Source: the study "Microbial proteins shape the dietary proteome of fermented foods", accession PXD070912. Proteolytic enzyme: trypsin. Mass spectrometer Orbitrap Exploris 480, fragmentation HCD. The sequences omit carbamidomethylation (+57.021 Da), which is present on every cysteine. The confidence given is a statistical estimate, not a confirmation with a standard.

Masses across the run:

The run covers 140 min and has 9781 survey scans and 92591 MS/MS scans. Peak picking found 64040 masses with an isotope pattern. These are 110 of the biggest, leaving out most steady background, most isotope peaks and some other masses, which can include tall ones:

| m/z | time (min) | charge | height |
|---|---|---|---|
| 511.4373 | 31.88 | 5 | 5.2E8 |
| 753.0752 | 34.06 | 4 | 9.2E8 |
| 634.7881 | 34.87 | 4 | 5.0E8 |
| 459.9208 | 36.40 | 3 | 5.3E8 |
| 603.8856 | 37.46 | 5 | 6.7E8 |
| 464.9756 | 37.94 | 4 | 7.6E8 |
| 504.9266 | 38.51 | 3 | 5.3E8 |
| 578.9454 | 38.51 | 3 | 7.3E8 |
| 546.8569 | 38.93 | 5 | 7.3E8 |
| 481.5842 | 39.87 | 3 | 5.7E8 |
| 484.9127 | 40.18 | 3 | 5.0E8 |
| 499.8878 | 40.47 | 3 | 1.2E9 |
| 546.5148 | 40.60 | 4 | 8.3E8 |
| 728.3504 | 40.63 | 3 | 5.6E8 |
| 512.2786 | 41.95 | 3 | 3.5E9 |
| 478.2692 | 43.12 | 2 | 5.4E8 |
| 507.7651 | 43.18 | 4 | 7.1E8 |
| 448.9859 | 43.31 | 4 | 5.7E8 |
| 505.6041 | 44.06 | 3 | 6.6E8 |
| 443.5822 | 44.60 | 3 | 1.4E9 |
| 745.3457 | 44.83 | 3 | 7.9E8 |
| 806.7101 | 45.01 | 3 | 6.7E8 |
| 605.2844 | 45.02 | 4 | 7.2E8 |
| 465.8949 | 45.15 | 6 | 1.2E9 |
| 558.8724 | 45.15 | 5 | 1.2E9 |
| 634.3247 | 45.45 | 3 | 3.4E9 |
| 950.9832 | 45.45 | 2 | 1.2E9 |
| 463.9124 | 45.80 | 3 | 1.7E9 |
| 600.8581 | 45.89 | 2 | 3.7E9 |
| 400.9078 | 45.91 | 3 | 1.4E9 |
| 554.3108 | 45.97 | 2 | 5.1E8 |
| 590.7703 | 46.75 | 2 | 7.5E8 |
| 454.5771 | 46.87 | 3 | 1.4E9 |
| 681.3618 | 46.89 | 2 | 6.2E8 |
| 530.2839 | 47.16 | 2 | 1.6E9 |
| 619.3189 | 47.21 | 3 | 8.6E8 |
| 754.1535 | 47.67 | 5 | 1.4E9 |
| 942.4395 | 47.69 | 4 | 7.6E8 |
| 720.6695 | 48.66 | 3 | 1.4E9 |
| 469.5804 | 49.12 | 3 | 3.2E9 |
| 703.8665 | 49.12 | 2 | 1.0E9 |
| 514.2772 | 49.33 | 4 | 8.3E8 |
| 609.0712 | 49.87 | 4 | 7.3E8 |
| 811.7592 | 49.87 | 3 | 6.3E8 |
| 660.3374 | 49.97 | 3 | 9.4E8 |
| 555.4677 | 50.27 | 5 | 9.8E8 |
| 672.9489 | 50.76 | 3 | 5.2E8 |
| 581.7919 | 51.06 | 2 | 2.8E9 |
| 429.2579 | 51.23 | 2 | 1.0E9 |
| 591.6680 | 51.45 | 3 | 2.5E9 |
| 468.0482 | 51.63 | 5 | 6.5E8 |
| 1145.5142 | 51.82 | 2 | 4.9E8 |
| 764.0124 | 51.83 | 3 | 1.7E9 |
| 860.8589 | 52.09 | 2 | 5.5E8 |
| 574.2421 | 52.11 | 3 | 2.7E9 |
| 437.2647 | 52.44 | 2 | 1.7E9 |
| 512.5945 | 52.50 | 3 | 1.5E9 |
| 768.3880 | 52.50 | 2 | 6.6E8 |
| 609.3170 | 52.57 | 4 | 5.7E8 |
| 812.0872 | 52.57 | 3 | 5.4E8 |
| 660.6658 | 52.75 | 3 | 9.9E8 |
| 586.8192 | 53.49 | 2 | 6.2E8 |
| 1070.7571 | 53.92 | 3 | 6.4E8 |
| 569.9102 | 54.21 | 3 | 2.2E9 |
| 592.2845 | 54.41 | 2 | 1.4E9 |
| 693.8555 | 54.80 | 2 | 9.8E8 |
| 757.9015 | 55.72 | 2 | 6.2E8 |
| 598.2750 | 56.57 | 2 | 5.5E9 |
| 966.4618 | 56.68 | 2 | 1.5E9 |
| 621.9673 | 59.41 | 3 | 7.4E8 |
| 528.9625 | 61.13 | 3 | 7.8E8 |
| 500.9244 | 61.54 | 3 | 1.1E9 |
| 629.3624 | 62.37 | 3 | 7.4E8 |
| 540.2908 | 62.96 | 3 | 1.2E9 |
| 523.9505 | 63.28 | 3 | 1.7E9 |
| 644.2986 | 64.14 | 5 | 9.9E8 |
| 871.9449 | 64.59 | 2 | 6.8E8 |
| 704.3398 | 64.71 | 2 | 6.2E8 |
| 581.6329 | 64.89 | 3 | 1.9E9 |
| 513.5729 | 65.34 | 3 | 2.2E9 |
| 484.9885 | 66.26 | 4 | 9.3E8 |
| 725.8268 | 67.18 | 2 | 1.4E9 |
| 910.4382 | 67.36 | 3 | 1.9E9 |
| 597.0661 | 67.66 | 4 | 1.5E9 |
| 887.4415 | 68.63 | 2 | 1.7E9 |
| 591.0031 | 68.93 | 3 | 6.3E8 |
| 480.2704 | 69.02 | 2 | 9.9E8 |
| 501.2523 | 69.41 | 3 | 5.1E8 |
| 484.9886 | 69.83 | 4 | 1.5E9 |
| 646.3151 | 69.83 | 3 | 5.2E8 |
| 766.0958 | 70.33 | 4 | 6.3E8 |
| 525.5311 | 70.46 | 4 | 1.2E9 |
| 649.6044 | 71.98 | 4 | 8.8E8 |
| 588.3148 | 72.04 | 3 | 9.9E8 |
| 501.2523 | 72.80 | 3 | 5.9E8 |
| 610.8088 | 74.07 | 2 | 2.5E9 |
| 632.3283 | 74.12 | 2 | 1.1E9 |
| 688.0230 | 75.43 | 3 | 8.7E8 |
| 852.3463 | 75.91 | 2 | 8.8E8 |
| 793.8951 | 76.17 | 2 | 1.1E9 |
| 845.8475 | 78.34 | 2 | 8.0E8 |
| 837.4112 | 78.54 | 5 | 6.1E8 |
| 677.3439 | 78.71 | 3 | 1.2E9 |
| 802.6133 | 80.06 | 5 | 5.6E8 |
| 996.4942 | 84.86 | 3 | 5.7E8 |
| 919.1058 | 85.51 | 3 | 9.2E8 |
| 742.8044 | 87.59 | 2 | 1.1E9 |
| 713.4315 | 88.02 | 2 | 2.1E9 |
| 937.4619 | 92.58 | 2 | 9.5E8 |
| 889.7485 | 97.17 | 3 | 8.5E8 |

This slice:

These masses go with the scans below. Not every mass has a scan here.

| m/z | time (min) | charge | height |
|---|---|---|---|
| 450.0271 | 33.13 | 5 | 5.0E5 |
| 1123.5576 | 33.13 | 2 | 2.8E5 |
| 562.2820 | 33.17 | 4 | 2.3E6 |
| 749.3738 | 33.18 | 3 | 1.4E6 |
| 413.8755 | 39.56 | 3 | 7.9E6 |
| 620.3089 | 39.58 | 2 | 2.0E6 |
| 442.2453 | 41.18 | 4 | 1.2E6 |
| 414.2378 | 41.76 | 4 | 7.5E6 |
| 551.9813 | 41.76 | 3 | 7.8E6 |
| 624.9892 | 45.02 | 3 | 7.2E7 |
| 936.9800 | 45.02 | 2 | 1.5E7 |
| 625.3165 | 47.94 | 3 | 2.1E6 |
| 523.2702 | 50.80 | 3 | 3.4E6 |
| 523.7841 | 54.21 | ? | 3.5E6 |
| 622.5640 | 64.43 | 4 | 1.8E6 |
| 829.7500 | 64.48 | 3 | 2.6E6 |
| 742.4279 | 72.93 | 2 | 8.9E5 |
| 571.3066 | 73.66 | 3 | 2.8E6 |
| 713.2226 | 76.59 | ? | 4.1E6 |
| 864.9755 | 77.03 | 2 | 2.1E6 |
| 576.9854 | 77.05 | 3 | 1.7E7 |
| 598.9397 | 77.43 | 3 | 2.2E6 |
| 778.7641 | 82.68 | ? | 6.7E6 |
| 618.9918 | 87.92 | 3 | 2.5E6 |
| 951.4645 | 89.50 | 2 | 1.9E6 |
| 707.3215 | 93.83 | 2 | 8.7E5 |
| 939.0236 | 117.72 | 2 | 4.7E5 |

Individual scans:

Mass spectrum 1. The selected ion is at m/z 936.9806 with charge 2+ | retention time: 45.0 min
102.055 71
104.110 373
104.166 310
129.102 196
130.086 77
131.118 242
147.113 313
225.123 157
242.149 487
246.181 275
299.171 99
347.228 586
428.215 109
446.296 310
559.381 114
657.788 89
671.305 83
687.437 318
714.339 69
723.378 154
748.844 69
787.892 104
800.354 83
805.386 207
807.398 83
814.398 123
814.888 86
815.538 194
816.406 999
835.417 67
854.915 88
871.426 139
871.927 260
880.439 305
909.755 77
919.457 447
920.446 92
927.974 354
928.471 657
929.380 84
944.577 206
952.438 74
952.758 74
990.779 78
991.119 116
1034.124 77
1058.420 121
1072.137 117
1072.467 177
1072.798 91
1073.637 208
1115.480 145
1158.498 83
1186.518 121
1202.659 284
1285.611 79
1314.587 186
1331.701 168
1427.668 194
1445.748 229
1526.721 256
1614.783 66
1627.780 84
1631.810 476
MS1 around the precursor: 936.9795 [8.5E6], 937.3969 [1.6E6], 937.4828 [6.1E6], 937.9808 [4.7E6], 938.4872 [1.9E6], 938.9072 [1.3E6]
Possible identities:
* LQGENEEEEKGAIVTVK	99%
Peak assignments:
  102.055 Imm-E
  129.102 y1-H2O+
  130.086 y1-NH3+
  147.113 y1+
  225.123 b2-NH3+
  242.149 b2+
  246.181 y2+
  299.171 b3+
  347.228 y3+
  428.215 b4+
  446.296 y4+
  559.381 y5+
  657.788 b12++
  671.305 b6+
  687.437 y7+
  714.339 b13++
  723.378 y13++
  787.892 y14++
  805.386 b15-H2O++
  807.398 y15-H2O++
  814.398 b15++
  815.538 y8+
  816.406 y15++
  854.915 b16-H2O++
  871.426 y16-H2O++
  871.927 y16-NH3++
  880.439 y16++
  927.974 parent-H2O++
  928.471 parent-NH3++
  929.380 b8+
  944.577 y9+
  1058.420 b9+
  1186.518 b10+
  1202.659 y11+
  1314.587 b12+
  1331.701 y12+
  1427.668 b13+
  1445.748 y13+
  1526.721 b14+
  1614.783 y15-NH3+
  1627.780 b15+
  1631.810 y15+

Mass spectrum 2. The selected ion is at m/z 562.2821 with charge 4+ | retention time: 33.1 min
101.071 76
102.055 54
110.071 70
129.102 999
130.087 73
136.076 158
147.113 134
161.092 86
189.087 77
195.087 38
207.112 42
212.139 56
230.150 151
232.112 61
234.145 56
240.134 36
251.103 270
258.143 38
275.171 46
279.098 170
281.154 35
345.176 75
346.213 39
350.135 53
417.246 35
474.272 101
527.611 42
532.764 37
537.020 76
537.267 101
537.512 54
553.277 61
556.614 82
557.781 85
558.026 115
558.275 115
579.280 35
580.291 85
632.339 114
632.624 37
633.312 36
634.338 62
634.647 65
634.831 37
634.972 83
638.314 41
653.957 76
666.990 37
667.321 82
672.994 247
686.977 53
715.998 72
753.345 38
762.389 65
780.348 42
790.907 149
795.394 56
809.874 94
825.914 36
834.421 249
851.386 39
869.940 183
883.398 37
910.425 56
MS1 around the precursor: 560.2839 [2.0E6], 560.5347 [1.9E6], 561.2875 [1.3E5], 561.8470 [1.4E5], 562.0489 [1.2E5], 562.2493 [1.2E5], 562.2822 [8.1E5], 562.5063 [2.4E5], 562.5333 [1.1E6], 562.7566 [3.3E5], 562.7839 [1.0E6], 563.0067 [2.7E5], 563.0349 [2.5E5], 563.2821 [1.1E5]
Possible identities:
* TKDYASGGAQKTKDYASGAAQK	99%
Peak assignments:
  101.071 Imm-Q
  129.102 y1-H2O+
  130.087 y1-NH3+
  136.076 Imm-Y
  147.113 y1+
  212.139 b2-H2O+
  230.150 b2+
  251.103 int DY-CO
  258.143 y2-NH3+
  275.171 y2+
  279.098 int DY
  281.154 y6++
  345.176 b3+
  346.213 y3+
  350.135 int DYA
  417.246 y4+
  474.272 y5+
  527.611 y16+++
  537.020 y21++++
  537.267 y21++++ iso1
  537.512 y21++++ iso2
  556.614 y17+++
  557.781 parent-H2O++++
  558.026 parent-NH3++++
  558.275 parent-NH3++++ iso1
  579.280 b5+
  580.291 y18+++
  632.339 y7+
  634.338 y12++
  634.647 y19+++
  672.994 y20+++
  762.389 y15++
  780.348 b8+
  790.907 y16++
  795.394 y8+
  825.914 y17-NH3++
  834.421 y17++
  851.386 b9+
  869.940 y18++
  910.425 y9+

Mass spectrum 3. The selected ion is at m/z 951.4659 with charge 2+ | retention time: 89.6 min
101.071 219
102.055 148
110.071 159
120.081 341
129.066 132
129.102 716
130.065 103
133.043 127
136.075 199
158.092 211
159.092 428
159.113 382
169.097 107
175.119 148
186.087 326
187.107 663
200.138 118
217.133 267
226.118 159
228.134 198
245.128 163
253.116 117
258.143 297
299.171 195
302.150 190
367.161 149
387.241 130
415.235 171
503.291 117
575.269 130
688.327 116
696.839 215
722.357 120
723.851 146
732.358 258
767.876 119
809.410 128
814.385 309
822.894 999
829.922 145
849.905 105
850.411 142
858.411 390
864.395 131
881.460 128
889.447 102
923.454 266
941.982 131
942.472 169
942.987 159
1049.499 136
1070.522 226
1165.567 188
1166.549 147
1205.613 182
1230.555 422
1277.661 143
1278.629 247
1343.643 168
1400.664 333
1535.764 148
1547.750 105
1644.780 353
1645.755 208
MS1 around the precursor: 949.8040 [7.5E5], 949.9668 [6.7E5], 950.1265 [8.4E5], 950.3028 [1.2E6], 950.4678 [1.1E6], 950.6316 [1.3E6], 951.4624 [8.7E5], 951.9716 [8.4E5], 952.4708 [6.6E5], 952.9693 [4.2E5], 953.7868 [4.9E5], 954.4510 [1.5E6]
Possible identities:
* SVAPFGLCFNSNKINAY	99%
Peak assignments:
  120.081 Imm-F
  133.043 Imm-C(cam)
  136.075 Imm-Y
  158.092 int NA-CO
  159.113 a2+
  169.097 b2-H2O+
  186.087 int NA
  187.107 b2+
  200.138 int IN-CO
  217.133 int PF-CO
  228.134 int IN
  245.128 int PF
  253.116 y2+
  258.143 b3+
  299.171 int INA
  302.150 int PFG
  367.161 y3+
  415.235 int VAPF
  809.410 y7+
  814.385 b8-H2O+
  822.894 y14++
  849.905 y15-NH3++
  850.411 y15-NH3++ iso1
  858.411 y15++
  923.454 y8+
  1070.522 y9+
  1230.555 y10+
  1343.643 y11+
  1400.664 y12+
  1535.764 b14+
  1644.780 y14+

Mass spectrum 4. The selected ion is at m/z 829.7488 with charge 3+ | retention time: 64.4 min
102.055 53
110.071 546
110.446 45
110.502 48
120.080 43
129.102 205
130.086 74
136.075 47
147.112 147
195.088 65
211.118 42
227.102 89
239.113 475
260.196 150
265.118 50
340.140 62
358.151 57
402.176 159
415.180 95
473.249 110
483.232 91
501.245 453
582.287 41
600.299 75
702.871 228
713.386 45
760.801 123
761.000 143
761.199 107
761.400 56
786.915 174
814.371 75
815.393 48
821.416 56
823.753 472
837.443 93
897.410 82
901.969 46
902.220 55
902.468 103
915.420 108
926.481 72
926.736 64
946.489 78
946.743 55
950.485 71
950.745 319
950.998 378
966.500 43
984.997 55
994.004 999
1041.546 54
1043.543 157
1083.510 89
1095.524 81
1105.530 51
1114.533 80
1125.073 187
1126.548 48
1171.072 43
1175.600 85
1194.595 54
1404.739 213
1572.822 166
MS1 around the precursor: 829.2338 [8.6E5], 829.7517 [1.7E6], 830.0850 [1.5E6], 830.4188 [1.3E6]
Possible identities:
* HTYVPSETPAPLVEYREEELK	99%
Peak assignments:
  102.055 Imm-E
  110.071 Imm-H
  129.102 y1-H2O+
  130.086 y1-NH3+
  136.075 Imm-Y
  147.112 y1+
  211.118 a2+
  239.113 b2+
  260.196 y2+
  265.118 int TY
  402.176 b3+
  415.180 int PSET
  473.249 a4+
  483.232 b4-H2O+
  501.245 b4+
  702.871 y11++
  786.915 y13++
  814.371 b7+
  823.753 parent-H2O+++
  837.443 y14++
  897.410 b8-H2O+
  901.969 y15++
  915.420 b8+
  966.500 y7+
  984.997 y17-H2O++
  994.004 y17++
  1043.543 y18++
  1083.510 b10+
  1095.524 y8+
  1105.530 b19-H2O++
  1114.533 b19++
  1125.073 y19++
  1171.072 b20++
  1175.600 y20++
  1194.595 y9+
  1404.739 y11+
  1572.822 y13+

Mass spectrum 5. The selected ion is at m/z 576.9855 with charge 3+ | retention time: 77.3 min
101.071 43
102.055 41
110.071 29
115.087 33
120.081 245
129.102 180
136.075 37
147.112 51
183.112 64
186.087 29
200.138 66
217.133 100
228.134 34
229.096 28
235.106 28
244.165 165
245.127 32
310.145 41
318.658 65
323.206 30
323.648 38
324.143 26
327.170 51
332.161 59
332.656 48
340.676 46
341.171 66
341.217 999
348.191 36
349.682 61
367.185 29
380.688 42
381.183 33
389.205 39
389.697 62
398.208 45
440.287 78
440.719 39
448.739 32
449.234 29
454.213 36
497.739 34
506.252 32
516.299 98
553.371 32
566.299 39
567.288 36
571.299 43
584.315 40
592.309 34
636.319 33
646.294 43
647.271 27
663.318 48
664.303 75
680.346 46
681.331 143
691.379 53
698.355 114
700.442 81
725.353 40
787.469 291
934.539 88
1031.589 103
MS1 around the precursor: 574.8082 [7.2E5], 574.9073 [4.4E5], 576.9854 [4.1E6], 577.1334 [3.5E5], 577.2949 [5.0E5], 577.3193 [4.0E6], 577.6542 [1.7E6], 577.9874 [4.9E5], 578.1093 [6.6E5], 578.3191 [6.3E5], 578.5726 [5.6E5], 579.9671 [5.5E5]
Possible identities:
* QVKNNNPFSFLVPPK	99%
Peak assignments:
  101.071 a1+
  120.081 Imm-F
  129.102 y1-H2O+
  147.112 y1+
  200.138 a2+
  217.133 int PF-CO
  228.134 b2+
  235.106 int FS
  244.165 y2+
  245.127 int PF
  323.206 y3-H2O+
  332.161 int PFS
  340.676 b6-H2O++
  341.171 b6-NH3++
  341.217 y3+
  348.191 int SFL
  349.682 b6++
  389.205 b7-H2O++
  389.697 b7-NH3++
  398.208 b7++
  440.287 y4+
  506.252 b9-H2O++
  516.299 y9++
  553.371 y5+
  566.299 b5-H2O+
  567.288 b5-NH3+
  584.315 b5+
  592.309 int PFSFL
  680.346 b6-H2O+
  681.331 b6-NH3+
  691.379 int PFSFLV
  698.355 b6+
  700.442 y6+
  787.469 y7+
  934.539 y8+
  1031.589 y9+

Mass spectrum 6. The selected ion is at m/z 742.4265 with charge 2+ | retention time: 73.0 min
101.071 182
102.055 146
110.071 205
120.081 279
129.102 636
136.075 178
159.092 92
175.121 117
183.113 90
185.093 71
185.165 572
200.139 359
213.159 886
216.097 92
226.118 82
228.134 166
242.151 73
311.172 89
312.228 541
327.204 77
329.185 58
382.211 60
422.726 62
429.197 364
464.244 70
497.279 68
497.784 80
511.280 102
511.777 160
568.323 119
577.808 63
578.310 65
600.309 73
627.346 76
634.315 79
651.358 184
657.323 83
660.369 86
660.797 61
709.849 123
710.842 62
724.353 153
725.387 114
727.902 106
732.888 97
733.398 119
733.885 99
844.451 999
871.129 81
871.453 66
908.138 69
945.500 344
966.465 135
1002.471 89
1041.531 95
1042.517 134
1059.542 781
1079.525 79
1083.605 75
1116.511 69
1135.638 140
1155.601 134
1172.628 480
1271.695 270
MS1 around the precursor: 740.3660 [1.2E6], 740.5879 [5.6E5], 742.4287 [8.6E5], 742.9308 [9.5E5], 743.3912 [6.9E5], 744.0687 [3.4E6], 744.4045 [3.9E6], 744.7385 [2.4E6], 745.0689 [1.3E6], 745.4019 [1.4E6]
Possible identities:
* VIVINTPLTEQTR	99%
Peak assignments:
  101.071 Imm-Q
  102.055 Imm-E
  175.121 y1+
  185.165 a2+
  200.139 int IN-CO
  213.159 b2+
  216.097 int NT
  228.134 int IN
  312.228 b3+
  327.204 int VIN
  422.726 y7++
  464.244 y8-H2O++
  577.808 y10-H2O++
  578.310 y10-H2O++ iso1
  627.346 y11-H2O++
  634.315 y5+
  844.451 y7+
  945.500 y8+
  1041.531 y9-H2O+
  1042.517 y9-NH3+
  1059.542 y9+
  1155.601 y10-NH3+
  1172.628 y10+
  1271.695 y11+

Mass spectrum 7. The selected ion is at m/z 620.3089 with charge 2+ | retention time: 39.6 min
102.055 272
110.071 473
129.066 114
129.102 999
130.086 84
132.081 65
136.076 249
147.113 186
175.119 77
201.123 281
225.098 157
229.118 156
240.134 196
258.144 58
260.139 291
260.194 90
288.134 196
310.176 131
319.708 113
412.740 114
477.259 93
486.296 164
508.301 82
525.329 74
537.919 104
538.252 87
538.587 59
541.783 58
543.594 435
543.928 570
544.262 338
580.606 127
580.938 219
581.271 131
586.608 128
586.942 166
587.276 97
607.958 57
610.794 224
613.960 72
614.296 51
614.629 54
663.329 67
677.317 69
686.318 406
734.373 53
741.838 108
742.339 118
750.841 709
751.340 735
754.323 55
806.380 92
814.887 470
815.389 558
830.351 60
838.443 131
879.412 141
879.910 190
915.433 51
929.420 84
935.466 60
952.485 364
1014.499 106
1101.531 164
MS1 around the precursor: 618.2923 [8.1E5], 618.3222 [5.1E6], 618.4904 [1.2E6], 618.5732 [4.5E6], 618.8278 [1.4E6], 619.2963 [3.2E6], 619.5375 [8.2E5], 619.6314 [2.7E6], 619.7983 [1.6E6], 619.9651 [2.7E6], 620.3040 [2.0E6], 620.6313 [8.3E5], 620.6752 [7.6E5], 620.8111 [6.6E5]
Possible identities:
* TWNSQHPELK	80%
Peak assignments:
  102.055 Imm-E
  110.071 Imm-H
  129.102 y1-H2O+
  130.086 y1-NH3+
  147.113 y1+
  260.139 a2+
  260.194 y2+
  288.134 b2+
  486.296 y4+
  538.252 b9-H2O++
  734.373 y6-NH3+
  754.323 b6+
  838.443 y7+
  935.466 y8-NH3+
  952.485 y8+

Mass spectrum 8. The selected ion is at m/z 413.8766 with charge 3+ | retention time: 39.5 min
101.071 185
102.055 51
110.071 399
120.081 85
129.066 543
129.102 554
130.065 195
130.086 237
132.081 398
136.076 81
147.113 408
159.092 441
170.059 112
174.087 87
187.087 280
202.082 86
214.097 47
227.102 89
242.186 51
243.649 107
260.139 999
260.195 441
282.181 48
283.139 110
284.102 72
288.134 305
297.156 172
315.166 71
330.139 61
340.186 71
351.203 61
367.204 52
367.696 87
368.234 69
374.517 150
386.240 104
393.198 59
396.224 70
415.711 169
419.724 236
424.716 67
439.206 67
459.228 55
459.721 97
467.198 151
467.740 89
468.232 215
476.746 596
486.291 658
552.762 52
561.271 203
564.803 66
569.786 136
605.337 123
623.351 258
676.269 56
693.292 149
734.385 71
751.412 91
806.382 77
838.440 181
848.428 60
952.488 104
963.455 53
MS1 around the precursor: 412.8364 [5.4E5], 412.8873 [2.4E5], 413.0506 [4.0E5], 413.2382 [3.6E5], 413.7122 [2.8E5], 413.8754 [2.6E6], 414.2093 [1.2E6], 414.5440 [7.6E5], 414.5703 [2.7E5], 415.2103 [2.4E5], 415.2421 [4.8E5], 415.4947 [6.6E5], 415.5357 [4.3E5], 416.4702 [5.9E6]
Possible identities:
* TWNSQHPELK	99%
Peak assignments:
  101.071 Imm-Q
  102.055 Imm-E
  110.071 Imm-H
  129.102 y1-H2O+
  130.086 y1-NH3+
  147.113 y1+
  159.092 Imm-W
  174.087 int NS-CO
  202.082 int NS
  227.102 int PE
  242.186 y2-H2O+
  243.649 y4++
  260.139 a2+
  260.195 y2+
  288.134 b2+
  330.139 int NSQ
  340.186 int PEL
  367.204 y6-H2O++
  367.696 y6-NH3++
  419.724 y7++
  467.198 int NSQH
  467.740 y8-H2O++
  468.232 y8-NH3++
  476.746 y8++
  486.291 y4+
  561.271 y9-NH3++
  569.786 y9++
  605.337 y5-H2O+
  623.351 y5+
  734.385 y6-NH3+
  751.412 y6+
  838.440 y7+
  952.488 y8+

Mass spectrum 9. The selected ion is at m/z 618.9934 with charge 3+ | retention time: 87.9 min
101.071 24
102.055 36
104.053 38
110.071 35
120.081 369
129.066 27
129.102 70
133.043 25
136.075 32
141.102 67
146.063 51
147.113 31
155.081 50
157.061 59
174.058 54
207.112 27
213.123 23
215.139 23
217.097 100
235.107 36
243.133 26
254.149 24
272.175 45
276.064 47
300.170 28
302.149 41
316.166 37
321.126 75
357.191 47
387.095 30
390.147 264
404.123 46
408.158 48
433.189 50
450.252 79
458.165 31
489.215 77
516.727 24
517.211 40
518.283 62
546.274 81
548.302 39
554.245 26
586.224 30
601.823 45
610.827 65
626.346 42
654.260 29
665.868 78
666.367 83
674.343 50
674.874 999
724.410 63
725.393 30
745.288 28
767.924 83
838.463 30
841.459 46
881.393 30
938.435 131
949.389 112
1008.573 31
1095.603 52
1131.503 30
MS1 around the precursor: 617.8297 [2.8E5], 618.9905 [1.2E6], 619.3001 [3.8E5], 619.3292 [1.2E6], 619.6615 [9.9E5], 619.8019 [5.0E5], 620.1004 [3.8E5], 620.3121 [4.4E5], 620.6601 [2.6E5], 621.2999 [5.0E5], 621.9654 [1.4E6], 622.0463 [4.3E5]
Possible identities:
* [Acetyl]-MFSVPGVSGILNRGGGHK	99%
Peak assignments:
  104.053 Imm-M
  110.071 Imm-H
  120.081 Imm-F
  129.102 y1-H2O+
  146.063 a1+
  147.113 y1+
  155.081 int PG
  174.058 b1+
  207.112 int FS-CO
  217.097 int FS-H2O
  235.107 int FS
  254.149 int VPG
  321.126 b2+
  390.147 b3-H2O+
  408.158 b3+
  489.215 b4-H2O+
  548.302 y11++
  626.346 y13++
  665.868 y14-H2O++
  666.367 y14-NH3++
  674.874 y14++
  724.410 y15++
  767.924 y16++
  838.463 y8+
  841.459 y17++
  1008.573 y10+
  1095.603 y11+

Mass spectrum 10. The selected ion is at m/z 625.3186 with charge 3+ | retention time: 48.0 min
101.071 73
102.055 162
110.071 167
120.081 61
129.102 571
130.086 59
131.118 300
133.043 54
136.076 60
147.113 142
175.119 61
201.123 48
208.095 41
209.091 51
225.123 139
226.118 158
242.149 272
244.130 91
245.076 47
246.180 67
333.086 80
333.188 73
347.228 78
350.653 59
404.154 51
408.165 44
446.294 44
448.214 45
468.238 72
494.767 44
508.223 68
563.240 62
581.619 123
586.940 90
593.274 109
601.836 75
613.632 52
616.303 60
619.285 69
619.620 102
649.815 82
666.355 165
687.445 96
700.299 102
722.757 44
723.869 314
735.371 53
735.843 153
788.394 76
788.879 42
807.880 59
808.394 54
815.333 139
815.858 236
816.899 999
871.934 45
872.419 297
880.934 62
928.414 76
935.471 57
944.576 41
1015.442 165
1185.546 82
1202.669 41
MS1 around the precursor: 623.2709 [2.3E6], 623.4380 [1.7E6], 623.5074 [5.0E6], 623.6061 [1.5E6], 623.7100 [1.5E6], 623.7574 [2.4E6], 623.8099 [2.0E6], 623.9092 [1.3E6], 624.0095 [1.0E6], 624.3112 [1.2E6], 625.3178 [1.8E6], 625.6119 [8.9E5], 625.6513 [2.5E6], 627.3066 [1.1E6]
Relative to scan 1, the neutral mass is about 0.99 Da heavier. Recurring here: that scan's b2+, y1+, y2+, y3+, y4+, y7+, y9+ and y11+. Shifted by that mass, divided by the ion's charge: scan 1's y13++ to 723.869, y14++ to 788.394, y15++ to 816.899, y16++ to 880.934.
Possible identities:
* LQGEN[Deamidated]EEEEKGAIVTVK	99%
Peak assignments:
  101.071 Imm-Q
  102.055 Imm-E
  129.102 y1-H2O+
  130.086 y1-NH3+
  147.113 y1+
  201.123 int VT
  225.123 b2-NH3+
  242.149 b2+
  245.076 int EN[Deamidated]
  246.180 y2+
  347.228 y3+
  446.294 y4+
  601.836 y11++
  666.355 y12++
  687.445 y7+
  723.869 y13++
  788.394 y14++
  808.394 y15-NH3++
  816.899 y15++
  871.934 y16-H2O++
  872.419 y16-NH3++
  880.934 y16++
  944.576 y9+
  1202.669 y11+

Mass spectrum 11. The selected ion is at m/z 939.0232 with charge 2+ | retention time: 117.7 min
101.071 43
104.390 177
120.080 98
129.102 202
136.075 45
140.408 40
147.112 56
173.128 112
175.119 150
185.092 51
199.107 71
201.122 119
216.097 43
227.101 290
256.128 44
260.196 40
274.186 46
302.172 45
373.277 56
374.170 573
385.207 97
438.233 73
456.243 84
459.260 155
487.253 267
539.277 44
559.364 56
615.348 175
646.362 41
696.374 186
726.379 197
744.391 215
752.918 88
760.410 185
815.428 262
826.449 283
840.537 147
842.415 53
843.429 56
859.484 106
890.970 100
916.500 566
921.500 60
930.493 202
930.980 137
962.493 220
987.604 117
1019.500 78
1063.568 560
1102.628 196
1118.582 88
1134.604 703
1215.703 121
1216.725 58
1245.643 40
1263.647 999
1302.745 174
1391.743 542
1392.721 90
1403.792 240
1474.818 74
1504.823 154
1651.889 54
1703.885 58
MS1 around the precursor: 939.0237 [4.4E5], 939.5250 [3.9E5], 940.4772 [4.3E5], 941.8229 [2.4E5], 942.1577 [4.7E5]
Possible identities:
* SITTATSLDFPALWLLK	99%
Peak assignments:
  120.080 Imm-F
  129.102 y1-H2O+
  147.112 y1+
  173.128 a2+
  201.122 b2+
  260.196 y2+
  302.172 b3+
  373.277 y3+
  385.207 b4-H2O+
  456.243 b5-H2O+
  559.364 y4+
  840.537 y7+
  930.493 parent-NH3++
  987.604 y8+
  1019.500 b10-H2O+
  1102.628 y9+
  1215.703 y10+
  1302.745 y11+
  1403.792 y12+
  1474.818 y13+

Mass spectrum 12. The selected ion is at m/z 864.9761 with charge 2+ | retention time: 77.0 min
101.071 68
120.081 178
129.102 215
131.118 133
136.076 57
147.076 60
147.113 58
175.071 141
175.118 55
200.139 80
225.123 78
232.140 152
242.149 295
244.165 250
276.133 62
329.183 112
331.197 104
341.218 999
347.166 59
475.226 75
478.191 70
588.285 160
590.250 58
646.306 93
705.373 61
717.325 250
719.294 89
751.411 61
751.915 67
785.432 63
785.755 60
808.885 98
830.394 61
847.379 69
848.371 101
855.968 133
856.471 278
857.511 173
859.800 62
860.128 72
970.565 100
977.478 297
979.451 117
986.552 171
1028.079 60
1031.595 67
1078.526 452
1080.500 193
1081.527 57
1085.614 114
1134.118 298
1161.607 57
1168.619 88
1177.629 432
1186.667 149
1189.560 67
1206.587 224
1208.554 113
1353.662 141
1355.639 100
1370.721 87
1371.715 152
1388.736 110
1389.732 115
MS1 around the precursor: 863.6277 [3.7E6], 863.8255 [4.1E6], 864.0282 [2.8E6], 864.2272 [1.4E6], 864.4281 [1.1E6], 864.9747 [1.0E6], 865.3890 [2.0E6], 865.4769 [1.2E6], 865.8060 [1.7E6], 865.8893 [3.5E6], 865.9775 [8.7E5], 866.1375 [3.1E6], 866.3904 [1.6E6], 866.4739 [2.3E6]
The same neutral mass as scan 5, at another charge and at about the same time. The peaks in common include scan 5's y1+, y2+, y3+ and y9+.
Possible identities:
* QVKNNNPFSFLVPPK	90%
Peak assignments:
  101.071 a1+
  120.081 Imm-F
  129.102 y1-H2O+
  147.113 y1+
  200.139 a2+
  244.165 y2+
  341.218 y3+
  751.411 y13++
  751.915 y13++ iso1
  855.968 parent-H2O++
  1031.595 y9+
  1370.721 b12-H2O+
  1371.715 b12-NH3+
  1388.736 b12+
  1389.732 b12+ iso1
Probable co-eluting peptide: LQSPDDERKQIVTVEGGLSVISPK (3+), giving b2+ 242.149, b3+ 329.183, y3+ 331.197, y9+ 857.511, y10+ 986.552, y11+ 1085.614, y12+ 1186.667

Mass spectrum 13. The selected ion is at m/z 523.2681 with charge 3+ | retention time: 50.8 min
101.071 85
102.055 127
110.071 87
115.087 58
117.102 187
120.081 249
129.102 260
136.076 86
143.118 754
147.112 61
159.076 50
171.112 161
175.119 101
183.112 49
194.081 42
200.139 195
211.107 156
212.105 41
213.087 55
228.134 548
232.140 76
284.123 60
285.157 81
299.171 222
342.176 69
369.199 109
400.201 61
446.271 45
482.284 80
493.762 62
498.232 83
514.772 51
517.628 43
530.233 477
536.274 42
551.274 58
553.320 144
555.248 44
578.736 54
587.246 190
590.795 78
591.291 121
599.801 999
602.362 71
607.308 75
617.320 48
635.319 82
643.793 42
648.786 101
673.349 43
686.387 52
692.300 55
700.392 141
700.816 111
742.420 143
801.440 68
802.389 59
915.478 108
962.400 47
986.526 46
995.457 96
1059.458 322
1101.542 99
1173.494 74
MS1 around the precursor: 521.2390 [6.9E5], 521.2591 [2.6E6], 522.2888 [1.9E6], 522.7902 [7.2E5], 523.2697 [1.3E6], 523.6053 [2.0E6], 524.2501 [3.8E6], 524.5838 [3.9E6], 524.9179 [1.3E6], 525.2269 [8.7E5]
Possible identities: not identified

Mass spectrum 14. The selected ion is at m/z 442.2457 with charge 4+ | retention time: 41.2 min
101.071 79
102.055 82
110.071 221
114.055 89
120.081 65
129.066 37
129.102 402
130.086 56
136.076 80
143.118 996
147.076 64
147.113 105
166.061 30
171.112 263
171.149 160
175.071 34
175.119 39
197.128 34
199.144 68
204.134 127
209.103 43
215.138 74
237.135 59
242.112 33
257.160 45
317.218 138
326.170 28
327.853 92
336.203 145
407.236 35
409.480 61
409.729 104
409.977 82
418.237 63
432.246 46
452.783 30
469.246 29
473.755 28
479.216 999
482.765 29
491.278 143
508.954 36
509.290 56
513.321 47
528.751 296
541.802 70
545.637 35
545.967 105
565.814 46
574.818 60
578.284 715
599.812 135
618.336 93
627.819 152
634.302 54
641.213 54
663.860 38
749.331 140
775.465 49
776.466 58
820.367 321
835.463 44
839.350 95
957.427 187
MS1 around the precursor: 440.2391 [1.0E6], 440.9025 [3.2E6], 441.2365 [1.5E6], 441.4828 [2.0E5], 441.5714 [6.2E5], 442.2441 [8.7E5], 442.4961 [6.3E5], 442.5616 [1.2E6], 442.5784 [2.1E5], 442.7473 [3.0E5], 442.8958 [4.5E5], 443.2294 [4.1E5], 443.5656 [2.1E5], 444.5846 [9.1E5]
Possible identities:
* [Acetyl]-AQVVKPHEPKTQSFK	90%
Peak assignments:
  101.071 Imm-Q
  102.055 Imm-E
  110.071 Imm-H
  114.055 b1+
  120.081 Imm-F
  129.102 y1-H2O+
  130.086 y1-NH3+
  147.113 y1+
  242.112 b2+
  418.237 y7++
  473.755 y8-H2O++
  508.954 y13+++
  509.290 y13+++ iso1
  599.812 y10++
  663.860 y11++
  835.463 y7+
Probable co-eluting peptide: AVVVHADSDDLGK (3+), giving b2+ 171.112, y2+ 204.134, y3+ 317.218, y4+ 432.246, y6+ 634.302, y7+ 749.331, y8+ 820.367, y9+ 957.427

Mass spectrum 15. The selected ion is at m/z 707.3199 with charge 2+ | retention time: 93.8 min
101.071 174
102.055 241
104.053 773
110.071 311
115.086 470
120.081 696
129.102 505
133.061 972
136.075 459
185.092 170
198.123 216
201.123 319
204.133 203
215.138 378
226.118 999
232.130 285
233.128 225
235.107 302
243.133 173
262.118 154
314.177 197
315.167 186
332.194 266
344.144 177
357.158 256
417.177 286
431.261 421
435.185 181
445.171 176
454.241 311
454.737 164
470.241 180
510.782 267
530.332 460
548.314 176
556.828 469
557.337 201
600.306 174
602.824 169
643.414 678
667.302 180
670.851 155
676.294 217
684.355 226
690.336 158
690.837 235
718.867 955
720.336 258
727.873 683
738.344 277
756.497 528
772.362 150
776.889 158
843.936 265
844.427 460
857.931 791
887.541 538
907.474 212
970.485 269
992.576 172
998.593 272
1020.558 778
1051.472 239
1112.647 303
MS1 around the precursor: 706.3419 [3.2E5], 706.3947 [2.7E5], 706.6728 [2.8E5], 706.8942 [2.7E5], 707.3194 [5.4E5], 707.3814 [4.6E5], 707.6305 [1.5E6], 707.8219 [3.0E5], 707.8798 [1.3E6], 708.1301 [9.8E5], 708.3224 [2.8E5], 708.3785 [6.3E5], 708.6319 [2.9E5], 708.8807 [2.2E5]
Possible identities:
* ELAFNYPSEMVN	75%
Peak assignments:
  102.055 a1+
  104.053 Imm-M
  120.081 Imm-F
  133.061 y1+
  136.075 Imm-Y
  215.138 a2+
  232.130 y2+
  243.133 b2+
  332.194 int LAF
  676.294 y6+
  720.336 b6-H2O+
  738.344 b6+
  1051.472 b9+

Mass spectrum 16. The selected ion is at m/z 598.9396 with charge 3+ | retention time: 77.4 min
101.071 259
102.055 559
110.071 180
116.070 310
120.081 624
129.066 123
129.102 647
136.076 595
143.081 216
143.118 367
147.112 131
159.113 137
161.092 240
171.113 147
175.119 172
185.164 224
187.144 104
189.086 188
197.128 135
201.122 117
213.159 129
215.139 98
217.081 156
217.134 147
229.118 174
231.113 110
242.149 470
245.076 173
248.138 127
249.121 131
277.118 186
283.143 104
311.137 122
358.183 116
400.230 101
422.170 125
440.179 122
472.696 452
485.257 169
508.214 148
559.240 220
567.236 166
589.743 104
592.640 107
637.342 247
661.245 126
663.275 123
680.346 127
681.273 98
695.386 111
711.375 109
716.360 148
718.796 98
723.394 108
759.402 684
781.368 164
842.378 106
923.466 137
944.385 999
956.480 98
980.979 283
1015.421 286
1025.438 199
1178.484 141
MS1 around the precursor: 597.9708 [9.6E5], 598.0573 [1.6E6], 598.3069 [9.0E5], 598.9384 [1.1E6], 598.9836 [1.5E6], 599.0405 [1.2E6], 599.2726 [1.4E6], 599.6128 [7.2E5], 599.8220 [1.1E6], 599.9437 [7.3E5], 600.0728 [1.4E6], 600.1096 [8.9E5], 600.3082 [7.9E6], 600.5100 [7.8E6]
Possible identities:
* GALVEFYAPWCGHCK	99%
Peak assignments:
  101.071 a2+
  102.055 Imm-E
  110.071 Imm-H
  120.081 Imm-F
  129.066 b2+
  129.102 y1-H2O+
  136.076 Imm-Y
  147.112 y1+
  242.149 b3+
  422.170 int EFY-H2O
  440.179 int EFY
  472.696 y7++
  508.214 y8++
  589.743 y9++
  663.275 y10++
  718.796 y11-H2O++
  944.385 y7+
  1015.421 y8+
  1178.484 y9+

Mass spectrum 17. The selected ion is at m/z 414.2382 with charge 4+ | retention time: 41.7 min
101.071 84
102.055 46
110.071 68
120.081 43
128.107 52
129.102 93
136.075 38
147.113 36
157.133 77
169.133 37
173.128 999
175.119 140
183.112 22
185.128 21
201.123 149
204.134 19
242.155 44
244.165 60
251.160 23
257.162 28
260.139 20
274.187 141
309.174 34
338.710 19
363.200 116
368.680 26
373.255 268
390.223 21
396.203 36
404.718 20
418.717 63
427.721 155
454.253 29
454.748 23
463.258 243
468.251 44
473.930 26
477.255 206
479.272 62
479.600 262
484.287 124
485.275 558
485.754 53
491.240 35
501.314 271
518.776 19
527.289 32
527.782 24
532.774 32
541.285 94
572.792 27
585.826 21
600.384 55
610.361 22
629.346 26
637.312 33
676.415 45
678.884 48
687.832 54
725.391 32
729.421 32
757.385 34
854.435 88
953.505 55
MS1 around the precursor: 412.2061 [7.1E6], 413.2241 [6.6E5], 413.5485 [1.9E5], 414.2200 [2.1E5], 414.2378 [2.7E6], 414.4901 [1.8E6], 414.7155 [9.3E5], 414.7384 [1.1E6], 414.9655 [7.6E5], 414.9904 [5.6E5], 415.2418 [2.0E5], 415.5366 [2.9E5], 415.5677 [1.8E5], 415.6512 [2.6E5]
Possible identities:
* SIPVRKEDEVQVVR	99%
Peak assignments:
  101.071 Imm-Q
  102.055 Imm-E
  173.128 a2+
  175.119 y1+
  183.112 b2-H2O+
  201.123 b2+
  251.160 y4++
  257.162 y2-NH3+
  274.187 y2+
  309.174 b8+++
  373.255 y3+
  454.253 b8-H2O++
  454.748 b8-NH3++
  463.258 b8++
  484.287 y4-NH3+
  485.275 y12+++
  501.314 y4+
  518.776 b9-H2O++
  527.782 b9++
  600.384 y5+
  629.346 y10++
  678.884 y11++
  725.391 int PVRKED
  729.421 y6+

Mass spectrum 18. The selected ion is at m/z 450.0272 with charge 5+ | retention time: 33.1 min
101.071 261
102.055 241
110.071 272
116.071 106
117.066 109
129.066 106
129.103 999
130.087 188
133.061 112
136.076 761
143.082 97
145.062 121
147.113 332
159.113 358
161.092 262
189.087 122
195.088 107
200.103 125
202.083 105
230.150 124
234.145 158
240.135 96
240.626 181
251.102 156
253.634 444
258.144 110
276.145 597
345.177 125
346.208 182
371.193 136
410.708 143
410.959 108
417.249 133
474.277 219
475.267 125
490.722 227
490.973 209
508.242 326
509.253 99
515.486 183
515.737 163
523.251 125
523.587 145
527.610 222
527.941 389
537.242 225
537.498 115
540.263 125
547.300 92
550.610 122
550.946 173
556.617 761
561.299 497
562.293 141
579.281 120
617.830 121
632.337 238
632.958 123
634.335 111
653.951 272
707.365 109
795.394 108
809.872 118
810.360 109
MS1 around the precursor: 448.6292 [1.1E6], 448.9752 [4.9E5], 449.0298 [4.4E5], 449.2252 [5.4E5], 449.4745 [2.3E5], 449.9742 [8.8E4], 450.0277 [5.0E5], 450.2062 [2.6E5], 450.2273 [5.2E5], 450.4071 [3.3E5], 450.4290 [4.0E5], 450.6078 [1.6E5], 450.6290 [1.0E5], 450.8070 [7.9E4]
Same neutral mass as scan 2, at another charge and at about the same time. Recurring here: scan 2's y1+, y3+, y4+, y7+, y8+, y12++, y16+++ and y17+++.
Possible identities:
* TKDYASGGAQKTKDYASGAAQK	99%
Peak assignments:
  101.071 Imm-Q
  129.103 y1-H2O+
  130.087 y1-NH3+
  136.076 Imm-Y
  147.113 y1+
  200.103 int GAA
  202.083 int SGG
  230.150 b2+
  258.144 y2-NH3+
  345.177 b3+
  346.208 y3+
  417.249 y4+
  508.242 b4+
  527.610 y16+++
  527.941 y16+++ iso1
  556.617 y17+++
  561.299 y6+
  579.281 b5+
  632.337 y7+
  634.335 y12++
  795.394 y8+

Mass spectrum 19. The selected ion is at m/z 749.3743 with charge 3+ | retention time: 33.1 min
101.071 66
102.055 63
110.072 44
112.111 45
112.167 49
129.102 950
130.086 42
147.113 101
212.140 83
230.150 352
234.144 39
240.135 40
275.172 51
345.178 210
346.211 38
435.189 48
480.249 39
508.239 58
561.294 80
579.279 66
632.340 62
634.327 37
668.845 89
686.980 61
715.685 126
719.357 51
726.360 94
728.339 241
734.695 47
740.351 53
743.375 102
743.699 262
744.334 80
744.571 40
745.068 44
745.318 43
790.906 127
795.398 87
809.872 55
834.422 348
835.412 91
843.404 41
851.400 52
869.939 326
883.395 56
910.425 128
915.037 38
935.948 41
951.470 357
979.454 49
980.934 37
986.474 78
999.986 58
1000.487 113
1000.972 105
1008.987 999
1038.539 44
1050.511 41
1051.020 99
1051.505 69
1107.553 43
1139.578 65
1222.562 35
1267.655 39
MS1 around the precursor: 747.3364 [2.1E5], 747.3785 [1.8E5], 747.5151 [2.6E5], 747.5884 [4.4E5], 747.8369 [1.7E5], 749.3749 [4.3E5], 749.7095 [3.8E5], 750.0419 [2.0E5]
Same neutral mass as scan 18, in a different charge state and at about the same time. Shared peaks include that scan's b4+, b5+, y1+, y3+, y6+, y7+, y8+ and y12++.
Possible identities:
* TKDYASGGAQKTKDYASGAAQK	99%
Peak assignments:
  101.071 Imm-Q
  129.102 y1-H2O+
  130.086 y1-NH3+
  147.113 y1+
  212.140 b2-H2O+
  230.150 b2+
  275.172 y2+
  345.178 b3+
  346.211 y3+
  480.249 a4+
  508.239 b4+
  561.294 y6+
  579.279 b5+
  632.340 y7+
  634.327 y12++
  668.845 b13++
  726.360 b14++
  743.375 parent-H2O+++
  743.699 parent-NH3+++
  790.906 y16++
  795.398 y8+
  834.422 y17++
  843.404 b16++
  851.400 b9+
  869.939 y18++
  910.425 y9+
  951.470 y19++
  979.454 b10+
  986.474 b20++
  999.986 y20-H2O++
  1000.487 y20-NH3++
  1008.987 y20++
  1038.539 y10+
  1050.511 b21++
  1051.020 b21++ iso1
  1107.553 b11+
  1139.578 y11+
  1267.655 y12+

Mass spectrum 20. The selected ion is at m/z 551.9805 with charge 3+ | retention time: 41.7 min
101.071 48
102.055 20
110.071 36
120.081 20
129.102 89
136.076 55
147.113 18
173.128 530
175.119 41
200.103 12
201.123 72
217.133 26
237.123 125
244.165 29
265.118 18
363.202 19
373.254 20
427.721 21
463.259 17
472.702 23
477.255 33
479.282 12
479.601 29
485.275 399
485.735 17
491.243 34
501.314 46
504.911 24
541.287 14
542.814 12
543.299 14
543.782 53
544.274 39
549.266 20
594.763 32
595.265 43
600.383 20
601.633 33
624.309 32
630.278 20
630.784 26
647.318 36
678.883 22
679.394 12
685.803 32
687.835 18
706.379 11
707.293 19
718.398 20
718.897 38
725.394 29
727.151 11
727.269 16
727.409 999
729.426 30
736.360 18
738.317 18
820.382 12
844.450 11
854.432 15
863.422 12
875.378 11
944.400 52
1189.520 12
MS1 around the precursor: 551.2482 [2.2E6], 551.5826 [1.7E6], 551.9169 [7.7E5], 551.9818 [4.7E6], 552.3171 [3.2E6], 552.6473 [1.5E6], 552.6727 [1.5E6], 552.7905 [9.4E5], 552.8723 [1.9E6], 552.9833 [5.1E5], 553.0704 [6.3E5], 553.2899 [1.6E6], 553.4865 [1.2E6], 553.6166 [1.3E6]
Same neutral mass as scan 17, at another charge and at about the same time. Recurring here: scan 17's b8++, y1+, y3+, y4+, y5+, y6+, y11++ and y12+++.
Possible identities:
* SIPVRKEDEVQVVR	99%
Peak assignments:
  101.071 Imm-Q
  102.055 Imm-E
  173.128 a2+
  175.119 y1+
  201.123 b2+
  373.254 y3+
  463.259 b8++
  485.275 y12+++
  501.314 y4+
  600.383 y5+
  678.883 y11++
  718.398 y12-H2O++
  718.897 y12-NH3++
  725.394 int PVRKED
  727.409 y12++
  729.426 y6+
  844.450 y7+

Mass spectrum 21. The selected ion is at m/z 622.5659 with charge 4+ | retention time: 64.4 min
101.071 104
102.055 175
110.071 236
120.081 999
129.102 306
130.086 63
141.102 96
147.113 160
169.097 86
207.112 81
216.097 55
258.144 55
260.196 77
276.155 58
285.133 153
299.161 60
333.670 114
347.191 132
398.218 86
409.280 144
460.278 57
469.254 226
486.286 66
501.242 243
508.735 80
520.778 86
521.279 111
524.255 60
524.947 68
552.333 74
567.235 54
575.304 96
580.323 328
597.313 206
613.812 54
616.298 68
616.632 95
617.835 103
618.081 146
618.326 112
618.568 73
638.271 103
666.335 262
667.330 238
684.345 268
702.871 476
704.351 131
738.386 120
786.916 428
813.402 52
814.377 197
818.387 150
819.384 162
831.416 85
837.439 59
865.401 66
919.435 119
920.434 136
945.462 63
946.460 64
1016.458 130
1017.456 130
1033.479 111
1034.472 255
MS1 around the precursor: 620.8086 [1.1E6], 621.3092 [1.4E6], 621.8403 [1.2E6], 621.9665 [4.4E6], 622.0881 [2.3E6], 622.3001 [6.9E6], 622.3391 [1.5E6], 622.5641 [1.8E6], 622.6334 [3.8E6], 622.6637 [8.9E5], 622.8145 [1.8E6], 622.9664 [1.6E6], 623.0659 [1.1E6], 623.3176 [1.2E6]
Same neutral mass as scan 4, in a different charge state and at about the same time. Shared peaks include that scan's b4+, b7+, y1+, y2+, y11++, y13++ and y14++.
Possible identities:
* HTYVPSETPAPLVEYREEELK	90%
Peak assignments:
  102.055 Imm-E
  110.071 Imm-H
  129.102 y1-H2O+
  130.086 y1-NH3+
  147.113 y1+
  260.196 y2+
  501.242 b4+
  524.947 y13+++
  702.871 y11++
  738.386 y12++
  786.916 y13++
  814.377 b7+
  837.439 y14++

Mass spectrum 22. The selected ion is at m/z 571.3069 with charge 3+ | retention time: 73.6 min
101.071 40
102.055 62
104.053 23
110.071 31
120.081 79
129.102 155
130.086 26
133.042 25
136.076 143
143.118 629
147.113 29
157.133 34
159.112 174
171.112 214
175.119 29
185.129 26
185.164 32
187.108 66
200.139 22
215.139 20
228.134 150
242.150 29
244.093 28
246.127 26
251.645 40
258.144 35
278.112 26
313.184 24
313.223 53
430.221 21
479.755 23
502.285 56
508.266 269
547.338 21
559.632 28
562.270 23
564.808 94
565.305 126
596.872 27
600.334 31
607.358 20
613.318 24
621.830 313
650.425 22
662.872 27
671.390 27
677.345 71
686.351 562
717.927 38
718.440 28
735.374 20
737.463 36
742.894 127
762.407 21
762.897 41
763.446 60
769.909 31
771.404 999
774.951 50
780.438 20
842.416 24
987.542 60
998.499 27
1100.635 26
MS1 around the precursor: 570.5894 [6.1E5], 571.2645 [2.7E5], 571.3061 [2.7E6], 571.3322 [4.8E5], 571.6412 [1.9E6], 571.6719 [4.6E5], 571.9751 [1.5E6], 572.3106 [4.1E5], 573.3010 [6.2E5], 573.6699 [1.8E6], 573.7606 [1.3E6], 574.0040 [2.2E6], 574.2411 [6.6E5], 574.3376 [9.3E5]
Possible identities: not identified

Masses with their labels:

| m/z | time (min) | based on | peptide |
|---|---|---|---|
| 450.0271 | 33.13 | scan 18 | TKDYASGGAQKTKDYASGAAQK |
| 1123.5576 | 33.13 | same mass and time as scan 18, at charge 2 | TKDYASGGAQKTKDYASGAAQK |
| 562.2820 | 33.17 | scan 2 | TKDYASGGAQKTKDYASGAAQK |
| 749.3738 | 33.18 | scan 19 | TKDYASGGAQKTKDYASGAAQK |
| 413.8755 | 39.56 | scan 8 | TWNSQHPELK |
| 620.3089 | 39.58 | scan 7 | TWNSQHPELK (uncertain) |
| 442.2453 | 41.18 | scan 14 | [Acetyl]-AQVVKPHEPKTQSFK |
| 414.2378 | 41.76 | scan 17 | SIPVRKEDEVQVVR |
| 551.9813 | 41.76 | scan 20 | SIPVRKEDEVQVVR |
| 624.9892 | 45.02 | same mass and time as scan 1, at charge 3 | LQGENEEEEKGAIVTVK |
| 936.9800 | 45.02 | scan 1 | LQGENEEEEKGAIVTVK |
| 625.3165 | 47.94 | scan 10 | LQGEN[Deamidated]EEEEKGAIVTVK |
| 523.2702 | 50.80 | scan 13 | no label |
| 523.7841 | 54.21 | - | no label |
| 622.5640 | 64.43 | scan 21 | HTYVPSETPAPLVEYREEELK |
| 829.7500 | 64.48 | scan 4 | HTYVPSETPAPLVEYREEELK |
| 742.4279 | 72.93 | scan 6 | VIVINTPLTEQTR |
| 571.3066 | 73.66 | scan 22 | no label |
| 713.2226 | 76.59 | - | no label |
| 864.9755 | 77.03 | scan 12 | QVKNNNPFSFLVPPK |
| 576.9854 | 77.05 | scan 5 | QVKNNNPFSFLVPPK |
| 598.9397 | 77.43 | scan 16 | GALVEFYAPWCGHCK |
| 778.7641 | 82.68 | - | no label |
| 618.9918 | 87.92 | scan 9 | [Acetyl]-MFSVPGVSGILNRGGGHK |
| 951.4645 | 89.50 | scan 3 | SVAPFGLCFNSNKINAY |
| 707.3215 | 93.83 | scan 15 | ELAFNYPSEMVN (uncertain) |
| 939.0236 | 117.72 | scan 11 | SITTATSLDFPALWLLK |